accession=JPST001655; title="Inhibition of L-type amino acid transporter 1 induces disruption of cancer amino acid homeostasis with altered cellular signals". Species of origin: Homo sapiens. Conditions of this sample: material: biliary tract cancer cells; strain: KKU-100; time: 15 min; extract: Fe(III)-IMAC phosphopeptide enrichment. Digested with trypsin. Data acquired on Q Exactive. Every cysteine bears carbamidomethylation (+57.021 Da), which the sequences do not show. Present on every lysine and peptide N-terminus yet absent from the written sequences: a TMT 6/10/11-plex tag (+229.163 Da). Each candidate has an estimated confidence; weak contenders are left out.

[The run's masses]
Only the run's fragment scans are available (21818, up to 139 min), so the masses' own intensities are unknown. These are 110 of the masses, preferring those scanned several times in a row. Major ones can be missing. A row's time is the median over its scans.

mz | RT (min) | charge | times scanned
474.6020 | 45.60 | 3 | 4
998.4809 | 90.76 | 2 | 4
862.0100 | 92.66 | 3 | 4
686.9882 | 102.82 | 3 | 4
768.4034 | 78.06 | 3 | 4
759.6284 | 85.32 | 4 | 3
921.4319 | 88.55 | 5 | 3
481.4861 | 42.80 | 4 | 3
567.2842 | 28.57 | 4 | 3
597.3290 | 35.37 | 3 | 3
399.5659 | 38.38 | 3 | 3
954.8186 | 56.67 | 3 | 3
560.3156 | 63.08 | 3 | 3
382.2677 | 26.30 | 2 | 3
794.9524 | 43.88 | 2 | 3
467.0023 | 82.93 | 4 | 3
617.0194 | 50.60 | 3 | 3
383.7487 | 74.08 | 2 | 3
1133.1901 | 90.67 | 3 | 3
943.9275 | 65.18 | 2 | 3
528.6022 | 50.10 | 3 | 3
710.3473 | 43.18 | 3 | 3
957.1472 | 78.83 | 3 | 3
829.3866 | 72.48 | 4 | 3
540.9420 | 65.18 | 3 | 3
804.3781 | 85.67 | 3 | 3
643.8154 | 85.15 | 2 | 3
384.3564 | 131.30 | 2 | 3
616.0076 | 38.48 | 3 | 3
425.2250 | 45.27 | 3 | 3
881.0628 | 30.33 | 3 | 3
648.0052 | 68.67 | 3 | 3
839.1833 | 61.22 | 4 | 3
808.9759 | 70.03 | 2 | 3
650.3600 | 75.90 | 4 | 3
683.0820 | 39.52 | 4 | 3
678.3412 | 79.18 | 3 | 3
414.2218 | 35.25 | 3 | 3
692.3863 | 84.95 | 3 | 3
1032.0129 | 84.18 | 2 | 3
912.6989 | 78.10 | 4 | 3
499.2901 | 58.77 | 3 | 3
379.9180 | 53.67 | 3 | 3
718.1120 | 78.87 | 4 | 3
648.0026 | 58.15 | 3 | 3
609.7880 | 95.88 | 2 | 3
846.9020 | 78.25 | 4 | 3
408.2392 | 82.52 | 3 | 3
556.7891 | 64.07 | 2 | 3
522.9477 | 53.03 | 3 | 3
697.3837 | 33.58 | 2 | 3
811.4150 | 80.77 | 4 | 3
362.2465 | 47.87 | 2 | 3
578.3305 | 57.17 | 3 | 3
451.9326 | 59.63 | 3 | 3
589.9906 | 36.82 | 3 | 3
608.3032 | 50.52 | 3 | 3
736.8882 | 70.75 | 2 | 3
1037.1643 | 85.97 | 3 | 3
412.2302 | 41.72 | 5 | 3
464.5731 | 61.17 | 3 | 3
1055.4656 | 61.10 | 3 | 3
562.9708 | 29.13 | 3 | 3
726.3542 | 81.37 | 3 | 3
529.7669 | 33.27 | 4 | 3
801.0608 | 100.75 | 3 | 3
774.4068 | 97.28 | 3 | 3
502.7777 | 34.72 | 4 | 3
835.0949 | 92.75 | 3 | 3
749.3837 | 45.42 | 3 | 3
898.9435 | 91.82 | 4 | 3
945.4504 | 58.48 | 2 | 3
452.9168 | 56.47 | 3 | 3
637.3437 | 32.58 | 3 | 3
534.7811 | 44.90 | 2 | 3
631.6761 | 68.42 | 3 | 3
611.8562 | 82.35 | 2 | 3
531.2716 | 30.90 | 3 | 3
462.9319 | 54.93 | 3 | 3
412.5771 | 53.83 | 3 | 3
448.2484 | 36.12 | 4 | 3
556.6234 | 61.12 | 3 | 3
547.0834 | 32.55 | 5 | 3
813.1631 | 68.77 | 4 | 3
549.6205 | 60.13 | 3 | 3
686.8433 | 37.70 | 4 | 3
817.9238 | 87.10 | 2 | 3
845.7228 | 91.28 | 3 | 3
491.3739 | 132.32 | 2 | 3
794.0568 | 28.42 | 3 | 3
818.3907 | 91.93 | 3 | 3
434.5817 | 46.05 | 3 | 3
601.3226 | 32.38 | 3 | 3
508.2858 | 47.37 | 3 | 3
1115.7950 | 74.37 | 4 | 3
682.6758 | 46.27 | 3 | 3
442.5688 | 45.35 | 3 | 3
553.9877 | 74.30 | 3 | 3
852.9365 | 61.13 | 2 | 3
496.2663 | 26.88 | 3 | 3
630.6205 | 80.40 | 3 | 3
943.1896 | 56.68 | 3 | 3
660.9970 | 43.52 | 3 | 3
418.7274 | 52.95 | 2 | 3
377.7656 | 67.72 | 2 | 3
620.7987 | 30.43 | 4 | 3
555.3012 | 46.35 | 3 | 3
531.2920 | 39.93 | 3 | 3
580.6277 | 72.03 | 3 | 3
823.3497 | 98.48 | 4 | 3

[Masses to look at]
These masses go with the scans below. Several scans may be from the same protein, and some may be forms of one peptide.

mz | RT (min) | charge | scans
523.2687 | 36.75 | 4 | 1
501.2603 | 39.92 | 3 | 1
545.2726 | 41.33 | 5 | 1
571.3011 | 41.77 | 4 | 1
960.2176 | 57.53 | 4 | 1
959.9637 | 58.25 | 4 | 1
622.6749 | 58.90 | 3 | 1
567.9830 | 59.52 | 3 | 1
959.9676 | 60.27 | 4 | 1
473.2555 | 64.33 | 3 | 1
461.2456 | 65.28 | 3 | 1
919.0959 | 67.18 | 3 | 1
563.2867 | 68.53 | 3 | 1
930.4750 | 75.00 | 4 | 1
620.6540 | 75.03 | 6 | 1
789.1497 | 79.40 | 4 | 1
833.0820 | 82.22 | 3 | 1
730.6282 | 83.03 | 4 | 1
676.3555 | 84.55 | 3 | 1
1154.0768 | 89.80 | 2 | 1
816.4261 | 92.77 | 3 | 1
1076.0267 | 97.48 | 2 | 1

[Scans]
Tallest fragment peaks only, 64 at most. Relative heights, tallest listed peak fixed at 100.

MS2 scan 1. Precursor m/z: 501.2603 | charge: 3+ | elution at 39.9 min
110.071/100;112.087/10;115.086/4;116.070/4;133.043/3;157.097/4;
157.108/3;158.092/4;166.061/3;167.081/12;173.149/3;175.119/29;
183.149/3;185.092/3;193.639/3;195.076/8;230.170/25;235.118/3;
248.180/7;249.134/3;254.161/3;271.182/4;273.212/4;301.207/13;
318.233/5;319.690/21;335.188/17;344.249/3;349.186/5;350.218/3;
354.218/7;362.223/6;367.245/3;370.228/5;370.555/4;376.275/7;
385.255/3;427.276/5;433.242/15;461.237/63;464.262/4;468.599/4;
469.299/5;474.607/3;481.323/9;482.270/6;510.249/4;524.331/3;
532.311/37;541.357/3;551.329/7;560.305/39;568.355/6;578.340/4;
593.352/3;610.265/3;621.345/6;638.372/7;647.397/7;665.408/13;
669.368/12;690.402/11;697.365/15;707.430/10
Peptide call: ACVHPS[+79.9663]PLRR, 0.99
Assigned peaks: 175.119 [y1], 541.357 [y4], 271.182 [y4^2], 301.207 [b1], 461.237 [b2], 560.305 [b3], 697.365 [b4], 349.186 [b4^2], 157.108 [y1-H2O], 158.092 [y1-NH3], 427.276 [y3-NH3], 524.331 [y4-NH3], 707.430 [y6-H3PO4], 354.218 [y6-H3PO4^2], 273.212 [a1], 433.242 [a2], 532.311 [a3], 669.368 [a4], 468.599 [p-H3PO4^3], 235.118 [HP internal], 367.245 [PLR internal], 110.071 [imm H], 112.087 [imm R-NH3], 133.043 [imm C(cam)], 230.170 [whole tag]

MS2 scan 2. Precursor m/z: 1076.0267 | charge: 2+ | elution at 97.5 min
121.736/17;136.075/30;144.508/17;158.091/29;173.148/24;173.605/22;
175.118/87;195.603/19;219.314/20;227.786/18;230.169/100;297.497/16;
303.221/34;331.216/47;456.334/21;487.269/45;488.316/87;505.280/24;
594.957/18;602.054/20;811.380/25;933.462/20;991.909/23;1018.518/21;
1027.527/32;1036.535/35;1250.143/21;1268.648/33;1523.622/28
Peptide call: TSSIADEGTY[+79.9663]TLDSILR, 0.35; else TSSIADEGT[+79.9663]YTLDSILR, 0.30; else TSSIADEGTYT[+79.9663]LDSILR, 0.20
The fragments leave the site open.
Assigned peaks for the first candidate: 175.118 [y1], 488.316 [y4], 331.216 [b1], 505.280 [b3], 933.462 [b7], 158.091 [y1-NH3], 487.269 [b3-H2O], 303.221 [a1], 136.075 [imm Y], 230.169 [whole tag]

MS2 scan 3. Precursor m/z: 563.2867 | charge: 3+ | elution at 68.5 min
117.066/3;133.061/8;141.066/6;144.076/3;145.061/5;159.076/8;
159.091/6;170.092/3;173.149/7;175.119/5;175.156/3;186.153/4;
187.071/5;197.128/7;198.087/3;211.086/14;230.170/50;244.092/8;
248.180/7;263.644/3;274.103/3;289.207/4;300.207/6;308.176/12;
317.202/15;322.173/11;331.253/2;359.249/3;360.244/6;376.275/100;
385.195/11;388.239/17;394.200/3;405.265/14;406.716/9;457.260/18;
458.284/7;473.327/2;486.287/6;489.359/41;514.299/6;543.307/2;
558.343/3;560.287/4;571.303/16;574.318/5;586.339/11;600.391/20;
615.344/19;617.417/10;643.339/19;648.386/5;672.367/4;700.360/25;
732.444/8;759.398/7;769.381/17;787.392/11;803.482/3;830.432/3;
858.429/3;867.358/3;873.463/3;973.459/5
Peptide call: SAS[+79.9663]WGSADQLK, 0.99
Assigned peaks: 376.275 [y1], 489.359 [y2], 617.417 [y3], 732.444 [y4], 803.482 [y5], 317.202 [b1], 388.239 [b2], 359.249 [y1-NH3], 600.391 [y3-NH3], 457.260 [b3-H3PO4], 643.339 [b4-H3PO4], 700.360 [b5-H3PO4], 787.392 [b6-H3PO4], 867.358 [b6-H2O], 858.429 [b7-H3PO4], 973.459 [b8-H3PO4], 289.207 [a1], 360.244 [a2], 117.066 [GS-CO internal], 141.066 [SA-H2O internal], 145.061 [GS internal], 159.076 [SA internal], 187.071 [AD internal], 244.092 [DQ internal], 274.103 [SAD internal], 159.091 [imm W], 230.170 [whole tag]

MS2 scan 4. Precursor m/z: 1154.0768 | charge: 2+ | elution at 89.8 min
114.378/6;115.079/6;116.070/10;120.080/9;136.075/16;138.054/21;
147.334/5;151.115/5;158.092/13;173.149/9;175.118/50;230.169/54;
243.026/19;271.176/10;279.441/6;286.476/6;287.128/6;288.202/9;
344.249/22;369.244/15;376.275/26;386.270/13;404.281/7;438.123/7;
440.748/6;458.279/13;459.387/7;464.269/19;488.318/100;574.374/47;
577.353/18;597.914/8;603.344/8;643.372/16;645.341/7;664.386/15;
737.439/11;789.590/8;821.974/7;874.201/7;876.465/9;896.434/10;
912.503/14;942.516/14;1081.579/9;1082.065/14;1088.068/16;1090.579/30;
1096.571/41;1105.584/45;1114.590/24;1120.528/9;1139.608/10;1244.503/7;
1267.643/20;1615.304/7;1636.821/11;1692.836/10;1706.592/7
Peptide call: RTSS[+79.9663]IADEGTYTLDSILR, 0.45; else RTS[+79.9663]SIADEGTYTLDSILR, 0.30; else RT[+79.9663]SSIADEGTYTLDSILR, 0.15
The fragments leave the site open.
Assigned peaks for the first candidate: 175.118 [y1], 288.202 [y2], 488.318 [y4], 603.344 [y5], 1081.579 [y9], 1267.643 [y11], 386.270 [b1], 158.092 [y1-NH3], 271.176 [y2-NH3], 643.372 [b4-H3PO4], 942.516 [b7-H3PO4], 136.075 [imm Y], 230.169 [whole tag]

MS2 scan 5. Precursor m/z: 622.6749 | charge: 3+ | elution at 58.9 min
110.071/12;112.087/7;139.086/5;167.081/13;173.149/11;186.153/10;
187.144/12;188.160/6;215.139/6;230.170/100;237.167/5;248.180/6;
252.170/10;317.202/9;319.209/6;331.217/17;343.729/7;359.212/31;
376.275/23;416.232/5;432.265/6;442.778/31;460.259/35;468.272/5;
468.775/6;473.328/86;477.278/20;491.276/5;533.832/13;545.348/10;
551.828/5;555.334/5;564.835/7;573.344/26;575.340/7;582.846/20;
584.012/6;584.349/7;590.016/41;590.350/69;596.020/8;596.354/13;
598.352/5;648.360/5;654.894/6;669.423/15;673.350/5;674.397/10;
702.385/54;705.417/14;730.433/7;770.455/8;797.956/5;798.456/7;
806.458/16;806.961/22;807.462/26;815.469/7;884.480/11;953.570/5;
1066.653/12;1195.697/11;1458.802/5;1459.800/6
Peptide call: ETIELS[+79.9663]PTGRPK, 0.99
Assigned peaks: 376.275 [y1], 473.328 [y2], 237.167 [y2^2], 343.729 [y4^2], 442.778 [y6^2], 359.212 [b1], 460.259 [b2], 573.344 [b3], 702.385 [b4], 815.469 [b5], 669.423 [y4-NH3], 953.570 [y7-H3PO4], 1066.653 [y8-H3PO4], 533.832 [y8-H3PO4^2], 1195.697 [y9-H3PO4], 598.352 [y9-H3PO4^2], 654.894 [y10-H3PO4^2], 705.417 [y11-H3PO4^2], 555.334 [b3-H2O], 648.360 [b10-H3PO4^2], 331.217 [a1], 432.265 [a2], 545.348 [a3], 590.016 [p-H3PO4^3], 187.144 [TI-CO internal], 215.139 [TI internal], 112.087 [imm R-NH3], 230.170 [whole tag], 590.350 [p-H3PO4^3 iso1]

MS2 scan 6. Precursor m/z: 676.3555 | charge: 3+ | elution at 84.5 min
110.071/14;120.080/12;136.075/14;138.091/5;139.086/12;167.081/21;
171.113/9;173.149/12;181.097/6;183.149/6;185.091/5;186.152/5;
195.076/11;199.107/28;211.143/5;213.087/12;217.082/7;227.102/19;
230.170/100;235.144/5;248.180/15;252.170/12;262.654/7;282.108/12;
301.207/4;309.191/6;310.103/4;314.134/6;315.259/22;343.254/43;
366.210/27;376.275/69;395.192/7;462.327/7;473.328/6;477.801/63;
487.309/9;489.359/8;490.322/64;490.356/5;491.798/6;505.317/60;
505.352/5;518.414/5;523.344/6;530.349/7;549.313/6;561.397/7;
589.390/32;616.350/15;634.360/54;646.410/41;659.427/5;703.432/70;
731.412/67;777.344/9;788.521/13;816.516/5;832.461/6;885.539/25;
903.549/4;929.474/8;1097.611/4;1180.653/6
Peptide call: IFVGGLS[+79.9663]PDTPEEK, 0.99
Assigned peaks: 376.275 [y1], 505.317 [y2], 634.360 [y3], 731.412 [y4], 366.210 [y4^2], 832.461 [y5], 343.254 [b1], 490.322 [b2], 589.390 [b3], 646.410 [b4], 703.432 [b5], 816.516 [b6], 487.309 [y2-H2O], 616.350 [y3-H2O], 929.474 [y6-H2O], 885.539 [b7-H3PO4], 1097.611 [b9-H3PO4], 315.259 [a1], 462.327 [a2], 561.397 [a3], 788.521 [a6], 171.113 [GL internal], 181.097 [TP-H2O internal], 185.091 [PD-CO internal], 199.107 [TP internal], 213.087 [PD internal], 217.082 [DT internal], 227.102 [PE internal], 314.134 [PDT internal], 120.080 [imm F], 230.170 [whole tag]

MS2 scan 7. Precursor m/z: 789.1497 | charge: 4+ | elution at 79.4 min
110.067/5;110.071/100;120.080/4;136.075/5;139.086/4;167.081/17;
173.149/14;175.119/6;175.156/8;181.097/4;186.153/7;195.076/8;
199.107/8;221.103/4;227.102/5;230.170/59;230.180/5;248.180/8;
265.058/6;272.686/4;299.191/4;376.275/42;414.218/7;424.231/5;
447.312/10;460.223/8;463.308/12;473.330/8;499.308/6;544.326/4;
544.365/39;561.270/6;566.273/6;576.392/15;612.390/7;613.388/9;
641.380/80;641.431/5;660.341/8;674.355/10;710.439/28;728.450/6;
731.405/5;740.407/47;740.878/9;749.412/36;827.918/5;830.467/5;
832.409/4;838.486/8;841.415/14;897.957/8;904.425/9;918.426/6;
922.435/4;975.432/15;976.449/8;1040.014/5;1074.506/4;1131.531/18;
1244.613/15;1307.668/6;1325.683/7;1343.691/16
Peptide call: DDTLDEGVGLVHSNIATEHIPS[+79.9663]PAK, 0.80; else DDTLDEGVGLVHSNIAT[+79.9663]EHIPSPAK, 0.20
The fragments leave the site open.
Assigned peaks for the first candidate: 376.275 [y1], 447.312 [y2], 544.365 [y3], 272.686 [y3^2], 460.223 [b2], 561.270 [b3], 674.355 [b4], 918.426 [b6], 1074.506 [b8], 1131.531 [b9], 1244.613 [b10], 1343.691 [b11], 740.878 [b12^2], 841.415 [b14^2], 897.957 [b15^2], 613.388 [y4-H3PO4], 710.439 [y5-H3PO4], 1325.683 [b11-H2O], 832.409 [b14-H2O^2], 1040.014 [b18-NH3^2], 265.058 [PS[+79.9663] internal], 110.071 [imm H], 230.170 [whole tag]

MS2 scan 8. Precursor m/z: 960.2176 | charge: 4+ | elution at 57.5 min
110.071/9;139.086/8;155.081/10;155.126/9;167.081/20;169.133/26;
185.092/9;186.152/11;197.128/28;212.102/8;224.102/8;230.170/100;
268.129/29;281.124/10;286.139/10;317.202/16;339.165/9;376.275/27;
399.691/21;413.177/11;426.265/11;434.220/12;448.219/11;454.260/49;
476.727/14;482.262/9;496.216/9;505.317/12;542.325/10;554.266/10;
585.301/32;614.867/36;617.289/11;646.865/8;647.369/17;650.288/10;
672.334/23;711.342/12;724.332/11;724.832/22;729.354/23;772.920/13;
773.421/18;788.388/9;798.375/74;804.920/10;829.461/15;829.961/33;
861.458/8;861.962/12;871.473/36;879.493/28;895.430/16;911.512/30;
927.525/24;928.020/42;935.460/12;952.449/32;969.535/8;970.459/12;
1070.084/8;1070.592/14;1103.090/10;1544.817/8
Peptide call: SHMSGS[+79.9663]PGPGGSNTAPSTPVIGGSDKPGM[+15.9949]EEK isolated at M+1, 0.90
Assigned peaks: 376.275 [y1], 505.317 [y2], 935.460 [y6], 646.865 [y7^2], 804.920 [y11^2], 861.458 [y12^2], 317.202 [b1], 454.260 [b2], 585.301 [b3], 672.334 [b4], 729.354 [b5], 871.473 [y6-CH4SO], 614.867 [y7-CH4SO^2], 772.920 [y11-CH4SO^2], 829.461 [y12-CH4SO^2], 711.342 [b5-H2O], 798.375 [b6-H3PO4], 399.691 [b6-H3PO4^2], 895.430 [b7-H3PO4], 448.219 [b7-H3PO4^2], 952.449 [b8-H3PO4], 476.727 [b8-H3PO4^2], 426.265 [a2], 212.102 [GPG internal], 268.129 [PST-H2O internal], 286.139 [PST internal], 413.177 [PGGSN internal], 482.262 [PSTPV internal], 110.071 [imm H], 230.170 [whole tag], 647.369 [y7^2 iso1], 773.421 [y11-CH4SO^2 iso1], 829.961 [y12-CH4SO^2 iso1], 861.962 [y12^2 iso1]

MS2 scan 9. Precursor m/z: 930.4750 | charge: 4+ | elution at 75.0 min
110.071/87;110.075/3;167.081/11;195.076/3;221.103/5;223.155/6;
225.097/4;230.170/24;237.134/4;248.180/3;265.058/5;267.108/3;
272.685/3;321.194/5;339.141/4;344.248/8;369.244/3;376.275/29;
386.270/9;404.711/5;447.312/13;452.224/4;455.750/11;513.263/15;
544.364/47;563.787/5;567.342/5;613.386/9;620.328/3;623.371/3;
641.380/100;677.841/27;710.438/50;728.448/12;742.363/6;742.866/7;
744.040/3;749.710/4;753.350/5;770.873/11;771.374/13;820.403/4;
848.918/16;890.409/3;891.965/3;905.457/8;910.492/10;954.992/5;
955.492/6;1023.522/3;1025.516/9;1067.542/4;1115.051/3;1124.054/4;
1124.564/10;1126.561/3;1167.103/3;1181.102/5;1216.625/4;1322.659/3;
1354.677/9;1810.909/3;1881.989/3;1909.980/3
Peptide call: RPTPNDDTLDEGVGLVHSNIATEHIPS[+79.9663]PAK, 0.98
Assigned peaks: 376.275 [y1], 447.312 [y2], 544.364 [y3], 272.685 [y3^2], 404.711 [y5^2], 1810.909 [y14], 1909.980 [y15], 955.492 [y15^2], 386.270 [b1], 910.492 [b6], 455.750 [b6^2], 1025.516 [b7], 513.263 [b7^2], 1126.561 [b8], 563.787 [b8^2], 620.328 [b9^2], 1354.677 [b10], 677.841 [b10^2], 742.363 [b11^2], 770.873 [b12^2], 820.403 [b13^2], 848.918 [b14^2], 905.457 [b15^2], 954.992 [b16^2], 1023.522 [b17^2], 1124.054 [b19^2], 749.710 [b19^3], 613.386 [y4-H3PO4], 710.438 [y5-H3PO4], 567.342 [b3-NH3], 1115.051 [b19-H2O^2], 1322.659 [b23-NH3^2], 225.097 [HS internal], 237.134 [VH internal], 265.058 [PS[+79.9663] internal], 267.108 [EH internal], 339.141 [HSN internal], 452.224 [HSNI internal], 110.071 [imm H], 230.170 [whole tag], 742.866 [b11^2 iso1], 771.374 [b12^2 iso1]

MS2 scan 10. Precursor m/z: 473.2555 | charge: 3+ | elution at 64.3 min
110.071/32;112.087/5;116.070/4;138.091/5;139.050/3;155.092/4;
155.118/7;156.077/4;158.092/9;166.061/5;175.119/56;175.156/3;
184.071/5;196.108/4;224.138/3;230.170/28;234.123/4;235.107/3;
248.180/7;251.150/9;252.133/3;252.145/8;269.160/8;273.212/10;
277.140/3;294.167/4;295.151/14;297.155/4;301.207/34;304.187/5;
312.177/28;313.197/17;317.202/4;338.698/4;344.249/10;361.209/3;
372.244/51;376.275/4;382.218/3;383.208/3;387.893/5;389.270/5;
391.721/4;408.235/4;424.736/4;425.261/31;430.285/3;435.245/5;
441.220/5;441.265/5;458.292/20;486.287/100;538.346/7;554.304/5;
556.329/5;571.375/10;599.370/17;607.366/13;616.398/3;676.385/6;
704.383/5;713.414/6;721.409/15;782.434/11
Peptide call: AANLNS[+79.9663]IIHR, 0.99
Assigned peaks: 175.119 [y1], 312.177 [y2], 425.261 [y3], 538.346 [y4], 301.207 [b1], 372.244 [b2], 486.287 [b3], 599.370 [b4], 713.414 [b5], 158.092 [y1-NH3], 294.167 [y2-H2O], 295.151 [y2-NH3], 408.235 [y3-NH3], 607.366 [y5-H3PO4], 304.187 [y5-H3PO4^2], 721.409 [y6-H3PO4], 361.209 [y6-H3PO4^2], 782.434 [b6-H3PO4], 273.212 [a1], 344.249 [a2], 458.292 [a3], 571.375 [a4], 251.150 [IH internal], 110.071 [imm H], 112.087 [imm R-NH3], 230.170 [whole tag]

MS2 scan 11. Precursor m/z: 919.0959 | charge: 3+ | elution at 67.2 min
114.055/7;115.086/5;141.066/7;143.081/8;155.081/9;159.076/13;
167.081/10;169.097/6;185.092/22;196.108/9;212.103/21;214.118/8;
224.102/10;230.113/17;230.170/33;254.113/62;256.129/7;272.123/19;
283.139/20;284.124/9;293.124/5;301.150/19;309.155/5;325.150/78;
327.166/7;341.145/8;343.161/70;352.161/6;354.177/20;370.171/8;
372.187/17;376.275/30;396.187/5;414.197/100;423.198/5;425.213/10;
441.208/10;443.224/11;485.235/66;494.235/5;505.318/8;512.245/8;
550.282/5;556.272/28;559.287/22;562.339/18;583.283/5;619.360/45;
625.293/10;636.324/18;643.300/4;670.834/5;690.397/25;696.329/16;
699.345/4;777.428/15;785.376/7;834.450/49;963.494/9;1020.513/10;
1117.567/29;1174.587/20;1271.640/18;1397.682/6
Peptide call: DIEPGDEVTCFYGEGFFGEK isolated at M+1, 0.50
Assigned peaks: 376.275 [y1], 505.318 [y2], 562.339 [y3], 550.282 [y8^2], 230.170 [whole tag]

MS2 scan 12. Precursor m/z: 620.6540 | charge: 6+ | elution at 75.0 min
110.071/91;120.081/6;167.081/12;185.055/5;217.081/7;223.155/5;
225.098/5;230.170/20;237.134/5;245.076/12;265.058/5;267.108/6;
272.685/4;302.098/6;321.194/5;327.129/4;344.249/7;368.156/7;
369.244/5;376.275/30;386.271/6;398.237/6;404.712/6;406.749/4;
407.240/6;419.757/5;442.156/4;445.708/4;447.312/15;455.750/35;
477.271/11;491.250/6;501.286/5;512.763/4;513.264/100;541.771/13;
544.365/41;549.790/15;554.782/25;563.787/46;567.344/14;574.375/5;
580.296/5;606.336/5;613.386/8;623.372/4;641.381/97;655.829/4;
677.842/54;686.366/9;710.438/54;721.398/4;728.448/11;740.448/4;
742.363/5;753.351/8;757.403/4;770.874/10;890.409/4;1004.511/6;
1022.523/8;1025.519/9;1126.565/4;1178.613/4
The same neutral mass as scan 9, at another charge and at about the same time. The peaks in common include scan 9's b10^2, b11^2, b12^2, y1, y2, y3, y3^2 and y5^2.
Peptide call: RPTPNDDTLDEGVGLVHSNIATEHIPS[+79.9663]PAK, 0.85
Assigned peaks: 376.275 [y1], 447.312 [y2], 544.365 [y3], 272.685 [y3^2], 404.712 [y5^2], 386.271 [b1], 398.237 [b5^2], 455.750 [b6^2], 1025.519 [b7], 513.264 [b7^2], 1126.565 [b8], 563.787 [b8^2], 677.842 [b10^2], 742.363 [b11^2], 770.874 [b12^2], 613.386 [y4-H3PO4], 710.438 [y5-H3PO4], 567.344 [b3-NH3], 554.782 [b8-H2O^2], 217.081 [DT internal], 225.098 [HS internal], 237.134 [VH internal], 245.076 [DE internal], 265.058 [PS[+79.9663] internal], 267.108 [EH internal], 302.098 [DEG internal], 327.129 [PND internal], 368.156 [TEH internal], 407.240 [GLVH internal], 442.156 [PNDD internal], 110.071 [imm H], 230.170 [whole tag]

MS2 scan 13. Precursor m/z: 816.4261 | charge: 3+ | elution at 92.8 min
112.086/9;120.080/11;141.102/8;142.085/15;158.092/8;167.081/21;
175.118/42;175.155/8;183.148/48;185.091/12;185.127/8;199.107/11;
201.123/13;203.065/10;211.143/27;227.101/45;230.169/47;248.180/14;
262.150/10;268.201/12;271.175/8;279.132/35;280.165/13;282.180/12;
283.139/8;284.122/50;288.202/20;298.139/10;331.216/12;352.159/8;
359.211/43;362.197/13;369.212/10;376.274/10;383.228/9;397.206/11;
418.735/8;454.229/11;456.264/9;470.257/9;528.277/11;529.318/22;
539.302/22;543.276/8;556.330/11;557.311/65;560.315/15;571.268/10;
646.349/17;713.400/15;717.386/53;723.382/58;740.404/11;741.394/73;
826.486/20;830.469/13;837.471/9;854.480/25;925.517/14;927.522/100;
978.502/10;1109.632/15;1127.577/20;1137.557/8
Peptide call: EPTPSIASDIS[+79.9663]LPIATQELR, 0.98
Assigned peaks: 175.118 [y1], 288.202 [y2], 646.349 [y5], 717.386 [y6], 830.469 [y7], 927.522 [y8], 359.211 [b1], 456.264 [b2], 557.311 [b3], 741.394 [b5], 854.480 [b6], 925.517 [b7], 1127.577 [b9], 158.092 [y1-NH3], 271.175 [y2-NH3], 528.277 [y4-NH3], 1109.632 [y10-H3PO4], 539.302 [b3-H2O], 723.382 [b5-H2O], 331.216 [a1], 529.318 [a3], 713.400 [a5], 826.486 [a6], 167.081 [PS-H2O internal], 183.148 [LP-CO internal], 185.091 [PS internal], 185.127 [IA internal], 199.107 [PT internal], 201.123 [SI internal], 203.065 [SD internal], 211.143 [LP internal], 282.180 [PIA internal], 369.212 [PSIA internal], 383.228 [PIAT internal], 571.268 [PSIASD internal], 112.086 [imm R-NH3], 230.169 [whole tag]

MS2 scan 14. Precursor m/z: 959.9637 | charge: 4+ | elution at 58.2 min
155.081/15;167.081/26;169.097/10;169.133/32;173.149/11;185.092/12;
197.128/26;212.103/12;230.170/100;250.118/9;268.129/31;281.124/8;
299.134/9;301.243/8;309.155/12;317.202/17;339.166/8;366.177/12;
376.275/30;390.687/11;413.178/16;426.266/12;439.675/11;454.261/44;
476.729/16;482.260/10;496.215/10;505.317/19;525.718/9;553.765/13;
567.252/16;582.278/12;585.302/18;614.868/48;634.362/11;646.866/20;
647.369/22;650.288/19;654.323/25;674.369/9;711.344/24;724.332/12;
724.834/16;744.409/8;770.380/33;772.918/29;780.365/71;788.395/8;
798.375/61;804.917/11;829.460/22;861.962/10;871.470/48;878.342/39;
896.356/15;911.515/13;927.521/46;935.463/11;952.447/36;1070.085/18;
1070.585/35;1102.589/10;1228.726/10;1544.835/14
Peptide call: SHMS[+79.9663]GSPGPGGSNTAPSTPVIGGSDKPGM[+15.9949]EEK, 0.70; else SHMSGS[+79.9663]PGPGGSNTAPSTPVIGGSDKPGM[+15.9949]EEK, 0.15
The fragments leave the site open.
Assigned peaks for the first candidate: 376.275 [y1], 505.317 [y2], 634.362 [y3], 935.463 [y6], 646.866 [y7^2], 804.917 [y11^2], 317.202 [b1], 454.261 [b2], 585.302 [b3], 896.356 [b6], 525.718 [b8^2], 871.470 [y6-CH4SO], 1228.726 [y7-CH4SO], 614.868 [y7-CH4SO^2], 1544.835 [y11-CH4SO], 772.918 [y11-CH4SO^2], 654.323 [b4-H3PO4], 711.344 [b5-H3PO4], 798.375 [b6-H3PO4], 878.342 [b6-H2O], 439.675 [b6-H2O^2], 952.447 [b8-H3PO4], 476.729 [b8-H3PO4^2], 553.765 [b10-H3PO4^2], 582.278 [b11-H3PO4^2], 426.266 [a2], 212.103 [GPG internal], 299.134 [GSPG internal], 309.155 [PGPG internal], 339.166 [SPGP internal], 366.177 [PGPGG internal], 413.178 [PGGSN internal], 482.260 [PSTPV internal], 230.170 [whole tag], 647.369 [y7^2 iso1]

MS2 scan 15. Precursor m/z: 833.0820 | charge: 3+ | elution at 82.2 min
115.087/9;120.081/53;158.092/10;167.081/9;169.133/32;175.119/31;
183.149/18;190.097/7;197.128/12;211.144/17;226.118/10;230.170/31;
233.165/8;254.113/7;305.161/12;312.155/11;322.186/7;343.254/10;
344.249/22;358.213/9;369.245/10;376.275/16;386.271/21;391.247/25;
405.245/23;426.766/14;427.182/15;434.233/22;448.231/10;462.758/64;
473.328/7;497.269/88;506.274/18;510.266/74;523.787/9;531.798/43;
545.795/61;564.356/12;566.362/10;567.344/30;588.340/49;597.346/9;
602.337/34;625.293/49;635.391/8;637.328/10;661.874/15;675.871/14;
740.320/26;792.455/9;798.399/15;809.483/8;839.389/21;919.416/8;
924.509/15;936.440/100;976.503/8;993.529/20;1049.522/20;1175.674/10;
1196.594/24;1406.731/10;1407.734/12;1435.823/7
Peptide call: RPTPQDS[+79.9663]PIFLPVDDTSFR, 0.99
Assigned peaks: 175.119 [y1], 322.186 [y2], 510.266 [y4], 625.293 [y5], 740.320 [y6], 839.389 [y7], 936.440 [y8], 1049.522 [y9], 1196.594 [y10], 1406.731 [y12], 386.271 [b1], 809.483 [b5], 405.245 [b5^2], 924.509 [b6], 462.758 [b6^2], 158.092 [y1-NH3], 305.161 [y2-NH3], 919.416 [y8-NH3], 566.362 [b3-H2O], 567.344 [b3-NH3], 792.455 [b5-NH3], 993.529 [b7-H3PO4], 497.269 [b7-H3PO4^2], 545.795 [b8-H3PO4^2], 602.337 [b9-H3PO4^2], 675.871 [b10-H3PO4^2], 169.133 [PV-CO internal], 183.149 [PI-CO internal], 197.128 [PV internal], 211.144 [PI internal], 226.118 [PQ internal], 312.155 [PVD internal], 358.213 [PIF internal], 427.182 [PVDD internal], 120.081 [imm F], 230.170 [whole tag], 1407.734 [y12 iso1]

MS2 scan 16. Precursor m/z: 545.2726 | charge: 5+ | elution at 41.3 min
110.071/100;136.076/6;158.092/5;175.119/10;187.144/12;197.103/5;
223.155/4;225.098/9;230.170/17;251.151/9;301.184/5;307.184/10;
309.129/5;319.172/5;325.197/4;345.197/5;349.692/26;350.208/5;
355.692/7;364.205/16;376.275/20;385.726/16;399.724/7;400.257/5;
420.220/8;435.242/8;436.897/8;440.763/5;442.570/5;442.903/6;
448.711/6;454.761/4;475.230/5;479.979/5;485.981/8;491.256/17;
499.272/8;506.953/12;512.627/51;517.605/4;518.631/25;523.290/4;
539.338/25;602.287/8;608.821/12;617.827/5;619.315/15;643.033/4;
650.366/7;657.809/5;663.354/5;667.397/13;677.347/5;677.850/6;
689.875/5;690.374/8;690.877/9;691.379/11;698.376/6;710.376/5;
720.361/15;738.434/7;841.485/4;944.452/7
Peptide call: DRQS[+79.9663]PLHGNHITISHTQATGSR, 0.99
Assigned peaks: 175.119 [y1], 319.172 [y3], 420.220 [y4], 491.256 [y5], 619.315 [y6], 720.361 [y7], 944.452 [y9], 345.197 [b1], 251.151 [b2^2], 657.809 [b9^2], 158.092 [y1-NH3], 602.287 [y6-NH3], 698.376 [b4-H3PO4], 349.692 [b4-H3PO4^2], 454.761 [b6-H3PO4^2], 523.290 [b7-H3PO4^2], 608.821 [b9-H3PO4^2], 677.347 [b10-H3PO4^2], 309.129 [HGN internal], 110.071 [imm H], 230.170 [whole tag], 677.850 [b10-H3PO4^2 iso1]

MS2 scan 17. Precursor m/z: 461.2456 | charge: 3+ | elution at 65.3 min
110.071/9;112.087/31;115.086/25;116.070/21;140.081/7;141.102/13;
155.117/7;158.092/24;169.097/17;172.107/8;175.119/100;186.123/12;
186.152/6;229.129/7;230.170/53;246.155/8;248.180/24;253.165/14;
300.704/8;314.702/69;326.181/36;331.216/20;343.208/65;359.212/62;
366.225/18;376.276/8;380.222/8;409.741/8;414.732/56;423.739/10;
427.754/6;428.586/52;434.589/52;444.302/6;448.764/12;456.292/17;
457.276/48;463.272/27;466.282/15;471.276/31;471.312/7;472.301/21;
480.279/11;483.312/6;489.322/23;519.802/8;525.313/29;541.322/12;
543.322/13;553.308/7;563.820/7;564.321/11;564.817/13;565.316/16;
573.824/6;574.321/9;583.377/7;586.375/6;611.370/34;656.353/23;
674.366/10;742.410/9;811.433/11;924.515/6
Peptide call: ELRMS[+79.9663]LPAR, 0.99
Assigned peaks: 175.119 [y1], 246.155 [y2], 343.208 [y3], 172.107 [y3^2], 456.292 [y4], 359.212 [b1], 314.702 [b3^2], 380.222 [b4^2], 158.092 [y1-NH3], 229.129 [y2-NH3], 326.181 [y3-NH3], 525.313 [y5-H3PO4], 656.353 [y6-H3PO4], 463.272 [y8-H3PO4^2], 611.370 [b3-NH3], 742.410 [b4-NH3], 414.732 [b5-H3PO4^2], 471.276 [b6-H3PO4^2], 519.802 [b7-H3PO4^2], 331.216 [a1], 444.302 [a2], 428.586 [p-H3PO4^3], 141.102 [PA-CO internal], 169.097 [PA internal], 112.087 [imm R-NH3], 230.170 [whole tag]

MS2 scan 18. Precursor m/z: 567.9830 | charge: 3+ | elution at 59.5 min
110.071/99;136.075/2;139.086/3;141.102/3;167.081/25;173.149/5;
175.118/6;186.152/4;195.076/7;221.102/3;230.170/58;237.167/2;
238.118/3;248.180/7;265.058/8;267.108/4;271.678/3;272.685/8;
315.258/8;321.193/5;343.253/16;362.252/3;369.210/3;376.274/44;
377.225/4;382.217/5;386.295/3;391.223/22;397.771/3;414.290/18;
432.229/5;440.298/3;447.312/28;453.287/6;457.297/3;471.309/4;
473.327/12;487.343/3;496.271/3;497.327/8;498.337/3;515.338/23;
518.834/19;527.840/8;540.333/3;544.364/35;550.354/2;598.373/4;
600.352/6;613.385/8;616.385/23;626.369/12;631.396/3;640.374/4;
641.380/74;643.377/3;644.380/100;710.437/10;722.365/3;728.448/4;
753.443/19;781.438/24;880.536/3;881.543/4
Against scan 9, the neutral mass is about 2016.94 Da lighter. The peaks in common include that scan's y1, y2, y3 and y3^2.
Peptide call: IATEHIPS[+79.9663]PAK, 0.99
Assigned peaks: 376.274 [y1], 447.312 [y2], 544.364 [y3], 272.685 [y3^2], 343.253 [b1], 414.290 [b2], 515.338 [b3], 644.380 [b4], 781.438 [b5], 391.223 [b5^2], 613.385 [y4-H3PO4], 710.437 [y5-H3PO4], 497.327 [b3-H2O], 626.369 [b4-H2O], 382.217 [b5-H2O^2], 315.258 [a1], 386.295 [a2], 487.343 [a3], 616.385 [a4], 753.443 [a5], 265.058 [PS[+79.9663] internal], 267.108 [EH internal], 110.071 [imm H], 230.170 [whole tag]

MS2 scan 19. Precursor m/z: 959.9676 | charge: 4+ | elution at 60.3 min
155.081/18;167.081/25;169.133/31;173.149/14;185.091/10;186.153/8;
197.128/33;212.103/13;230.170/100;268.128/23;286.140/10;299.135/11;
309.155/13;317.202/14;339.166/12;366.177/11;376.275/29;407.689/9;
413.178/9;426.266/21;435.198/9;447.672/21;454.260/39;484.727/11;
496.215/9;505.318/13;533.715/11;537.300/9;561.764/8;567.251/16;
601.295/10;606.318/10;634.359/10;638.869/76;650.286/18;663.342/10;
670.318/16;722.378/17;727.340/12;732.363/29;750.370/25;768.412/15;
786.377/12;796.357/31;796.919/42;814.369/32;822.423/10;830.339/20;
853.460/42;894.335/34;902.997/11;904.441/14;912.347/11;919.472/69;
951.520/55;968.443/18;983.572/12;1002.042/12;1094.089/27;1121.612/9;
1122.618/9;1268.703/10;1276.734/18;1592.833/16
Peptide call: SHM[+15.9949]S[+79.9663]GSPGPGGSNTAPSTPVIGGSDKPGMEEK, 0.70; else SHM[+15.9949]SGS[+79.9663]PGPGGSNTAPSTPVIGGSDKPGMEEK, 0.25
The fragments leave the site open.
Assigned peaks for the first candidate: 376.275 [y1], 505.318 [y2], 634.359 [y3], 822.423 [y5], 919.472 [y6], 1276.734 [y7], 638.869 [y7^2], 768.412 [y10^2], 1592.833 [y11], 796.919 [y11^2], 853.460 [y12^2], 902.997 [y13^2], 951.520 [y14^2], 1002.042 [y15^2], 1094.089 [y17^2], 317.202 [b1], 454.260 [b2], 601.295 [b3], 912.347 [b6], 533.715 [b8^2], 537.300 [b3-CH4SO], 670.318 [b4-H3PO4], 727.340 [b5-H3PO4], 814.369 [b6-H3PO4], 894.335 [b6-H2O], 407.689 [b6-H3PO4^2], 447.672 [b6-H2O^2], 968.443 [b8-H3PO4], 484.727 [b8-H3PO4^2], 561.764 [b10-H3PO4^2], 426.266 [a2], 155.081 [PG internal], 167.081 [SP-H2O internal], 169.133 [PV-CO internal], 185.091 [SP internal], 197.128 [PV internal], 212.103 [GPG internal], 268.128 [PST-H2O internal], 286.140 [PST internal], 299.135 [GSPG internal], 309.155 [PGPG internal], 339.166 [SPGP internal], 366.177 [PGPGG internal], 413.178 [PGGSN internal], 230.170 [whole tag]

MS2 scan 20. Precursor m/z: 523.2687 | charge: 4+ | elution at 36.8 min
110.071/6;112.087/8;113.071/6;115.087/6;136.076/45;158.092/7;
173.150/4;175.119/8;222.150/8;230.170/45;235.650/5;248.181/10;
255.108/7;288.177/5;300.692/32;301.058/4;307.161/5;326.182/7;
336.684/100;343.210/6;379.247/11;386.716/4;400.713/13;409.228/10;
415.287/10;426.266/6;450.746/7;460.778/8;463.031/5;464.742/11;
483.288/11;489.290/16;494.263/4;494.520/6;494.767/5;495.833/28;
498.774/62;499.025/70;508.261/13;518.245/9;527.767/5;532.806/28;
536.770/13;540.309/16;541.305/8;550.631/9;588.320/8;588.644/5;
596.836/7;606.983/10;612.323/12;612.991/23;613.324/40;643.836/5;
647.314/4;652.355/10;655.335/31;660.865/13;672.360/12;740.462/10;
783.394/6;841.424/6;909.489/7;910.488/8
Peptide call: GRGGDQQSGYGKVS[+79.9663]R, 0.99
Assigned peaks: 175.119 [y1], 222.150 [b2^2], 672.360 [b5], 336.684 [b5^2], 400.713 [b6^2], 464.742 [b7^2], 508.261 [b8^2], 536.770 [b9^2], 550.631 [b12^3], 158.092 [y1-NH3], 343.210 [y3-H3PO4], 379.247 [y5-H3PO4^2], 460.778 [y6-H3PO4^2], 489.290 [y7-H3PO4^2], 532.806 [y8-H3PO4^2], 596.836 [y9-H3PO4^2], 660.865 [y10-H3PO4^2], 426.266 [b2-NH3], 483.288 [b3-NH3], 540.309 [b4-NH3], 655.335 [b5-NH3], 783.394 [b6-NH3], 527.767 [b9-H2O^2], 909.489 [b14-H3PO4^2], 498.774 [p-H3PO4^4], 415.287 [GK internal], 112.087 [imm R-NH3], 136.076 [imm Y], 230.170 [whole tag], 499.025 [p-H3PO4^4 iso1]

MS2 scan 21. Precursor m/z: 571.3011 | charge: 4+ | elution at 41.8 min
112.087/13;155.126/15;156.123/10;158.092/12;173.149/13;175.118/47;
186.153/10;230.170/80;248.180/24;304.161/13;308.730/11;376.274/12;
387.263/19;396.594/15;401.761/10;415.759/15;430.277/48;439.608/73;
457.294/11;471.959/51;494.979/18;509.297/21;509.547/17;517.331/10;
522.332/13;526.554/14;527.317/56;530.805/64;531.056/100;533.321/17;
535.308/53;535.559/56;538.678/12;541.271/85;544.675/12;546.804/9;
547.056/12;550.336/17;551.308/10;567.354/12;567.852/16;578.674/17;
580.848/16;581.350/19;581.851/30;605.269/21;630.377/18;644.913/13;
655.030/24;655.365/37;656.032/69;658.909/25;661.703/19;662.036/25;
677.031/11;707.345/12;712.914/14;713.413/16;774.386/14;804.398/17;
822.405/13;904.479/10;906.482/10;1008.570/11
Peptide call: GKGEKEPPS[+79.9663]PGM[+15.9949]ER, 0.98
Assigned peaks: 175.118 [y1], 304.161 [y2], 605.269 [y5], 415.759 [b4^2], 396.594 [b5^3], 658.909 [b6^2], 439.608 [b6^3], 471.959 [b7^3], 158.092 [y1-NH3], 541.271 [y5-CH4SO], 546.804 [p-H3PO4^4], 112.087 [imm R-NH3], 230.170 [whole tag], 547.056 [p-H3PO4^4 iso1]

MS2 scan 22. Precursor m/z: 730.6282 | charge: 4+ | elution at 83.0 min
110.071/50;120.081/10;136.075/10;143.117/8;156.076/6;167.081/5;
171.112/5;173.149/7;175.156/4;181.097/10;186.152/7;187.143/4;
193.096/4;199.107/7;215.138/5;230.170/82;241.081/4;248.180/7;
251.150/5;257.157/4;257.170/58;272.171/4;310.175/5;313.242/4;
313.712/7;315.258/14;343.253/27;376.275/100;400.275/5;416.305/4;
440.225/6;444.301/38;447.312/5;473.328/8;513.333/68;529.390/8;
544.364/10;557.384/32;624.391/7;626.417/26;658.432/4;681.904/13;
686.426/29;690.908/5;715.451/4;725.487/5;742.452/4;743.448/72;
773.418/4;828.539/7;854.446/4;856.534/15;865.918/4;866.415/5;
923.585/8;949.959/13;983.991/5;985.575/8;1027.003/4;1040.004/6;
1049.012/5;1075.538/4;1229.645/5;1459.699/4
Peptide call: LTLEGLEEDDDDRVS[+79.9663]PTVLHK, 0.90
Assigned peaks: 376.275 [y1], 513.333 [y2], 257.170 [y2^2], 626.417 [y3], 313.712 [y3^2], 725.487 [y4], 923.585 [y6], 343.253 [b1], 444.301 [b2], 557.384 [b3], 686.426 [b4], 743.448 [b5], 856.534 [b6], 985.575 [b7], 1229.645 [b9], 1459.699 [b11], 865.918 [b13^2], 624.391 [y9-H3PO4^2], 681.904 [y10-H3PO4^2], 854.446 [y13-H3PO4^2], 949.959 [b15-H3PO4^2], 1049.012 [b17-H3PO4^2], 315.258 [a1], 416.305 [a2], 529.390 [a3], 658.432 [a4], 715.451 [a5], 828.539 [a6], 143.117 [GL-CO internal], 171.112 [GL internal], 181.097 [PT-H2O internal], 187.143 [TL-CO internal], 199.107 [PT internal], 215.138 [TL internal], 251.150 [LH internal], 110.071 [imm H], 230.170 [whole tag], 866.415 [b13^2 iso1]

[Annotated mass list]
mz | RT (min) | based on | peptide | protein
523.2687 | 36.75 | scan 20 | GRGGDQQSGYGKVS[+79.9663]R | a variant or close relative of HNRNPD
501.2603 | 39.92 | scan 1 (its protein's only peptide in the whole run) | ACVHPS[+79.9663]PLRR | KMT5C (rests on one peptide)
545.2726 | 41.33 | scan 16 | DRQS[+79.9663]PLHGNHITISHTQATGSR | GLCCI1
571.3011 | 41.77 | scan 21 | GKGEKEPPS[+79.9663]PGM[+15.9949]ER | RRP1
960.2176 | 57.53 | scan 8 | SHMSGS[+79.9663]PGPGGSNTAPSTPVIGGSDKPGM[+15.9949]EEK isolated at M+1 | ESYT2
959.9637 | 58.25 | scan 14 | SHMS[+79.9663]GSPGPGGSNTAPSTPVIGGSDKPGM[+15.9949]EEK (site uncertain) | ESYT2
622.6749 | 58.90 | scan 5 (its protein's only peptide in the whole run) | ETIELS[+79.9663]PTGRPK | HELLS (rests on one peptide)
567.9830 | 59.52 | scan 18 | IATEHIPS[+79.9663]PAK | HMGCS1
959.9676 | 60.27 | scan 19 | SHM[+15.9949]S[+79.9663]GSPGPGGSNTAPSTPVIGGSDKPGMEEK (site uncertain) | ESYT2
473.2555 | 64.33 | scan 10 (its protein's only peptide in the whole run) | AANLNS[+79.9663]IIHR | CUX1 (rests on one peptide)
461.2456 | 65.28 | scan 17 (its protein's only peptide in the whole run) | ELRMS[+79.9663]LPAR | SHROOM1 (rests on one peptide)
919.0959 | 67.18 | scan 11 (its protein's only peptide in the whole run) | DIEPGDEVTCFYGEGFFGEK isolated at M+1 (uncertain) | KMT5C, if the peptide is right (rests on one peptide)
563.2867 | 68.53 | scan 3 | SAS[+79.9663]WGSADQLK | GLCCI1
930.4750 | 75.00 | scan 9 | RPTPNDDTLDEGVGLVHSNIATEHIPS[+79.9663]PAK | HMGCS1
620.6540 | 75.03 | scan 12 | RPTPNDDTLDEGVGLVHSNIATEHIPS[+79.9663]PAK | HMGCS1
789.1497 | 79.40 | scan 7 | DDTLDEGVGLVHSNIATEHIPS[+79.9663]PAK (site uncertain) | HMGCS1
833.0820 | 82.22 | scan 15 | RPTPQDS[+79.9663]PIFLPVDDTSFR | FASN
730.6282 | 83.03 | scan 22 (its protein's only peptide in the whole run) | LTLEGLEEDDDDRVS[+79.9663]PTVLHK | GPCPD1 (rests on one peptide)
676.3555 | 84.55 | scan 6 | IFVGGLS[+79.9663]PDTPEEK | HNRNPD
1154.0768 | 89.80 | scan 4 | RTSS[+79.9663]IADEGTYTLDSILR (site uncertain) | MYO5A
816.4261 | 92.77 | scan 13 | EPTPSIASDIS[+79.9663]LPIATQELR | ESYT2
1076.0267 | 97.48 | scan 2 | TSSIADEGTY[+79.9663]TLDSILR (site uncertain) | MYO5A

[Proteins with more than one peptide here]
- Scans 2 and 4: 2 peptides of Unconventional myosin-Va (MYO5A, Q9Y4I1). These scans cover residues 1649-1666 of its 1855 residues.
- Scans 3 and 16: 2 peptides of Glucocorticoid-induced transcript 1 protein (GLCCI1, Q86VQ1). These scans cover residues 221-231 and 255-276 of its 547 residues.
- Scans 6 and 20: 2 peptides of Heterogeneous nuclear ribonucleoprotein D0 (HNRNPD, Q14103) or of its close relatives.
- Scans 7, 9, 12 and 18: 3 peptides of Hydroxymethylglutaryl-CoA synthase, cytoplasmic (HMGCS1, Q01581). These scans cover residues 469-498 of its 520 residues.
- Scans 8, 13, 14 and 19: 2 peptides of Extended synaptotagmin-2 (ESYT2, A0FGR8). These scans cover residues 688-719 and 751-770 of its 921 residues.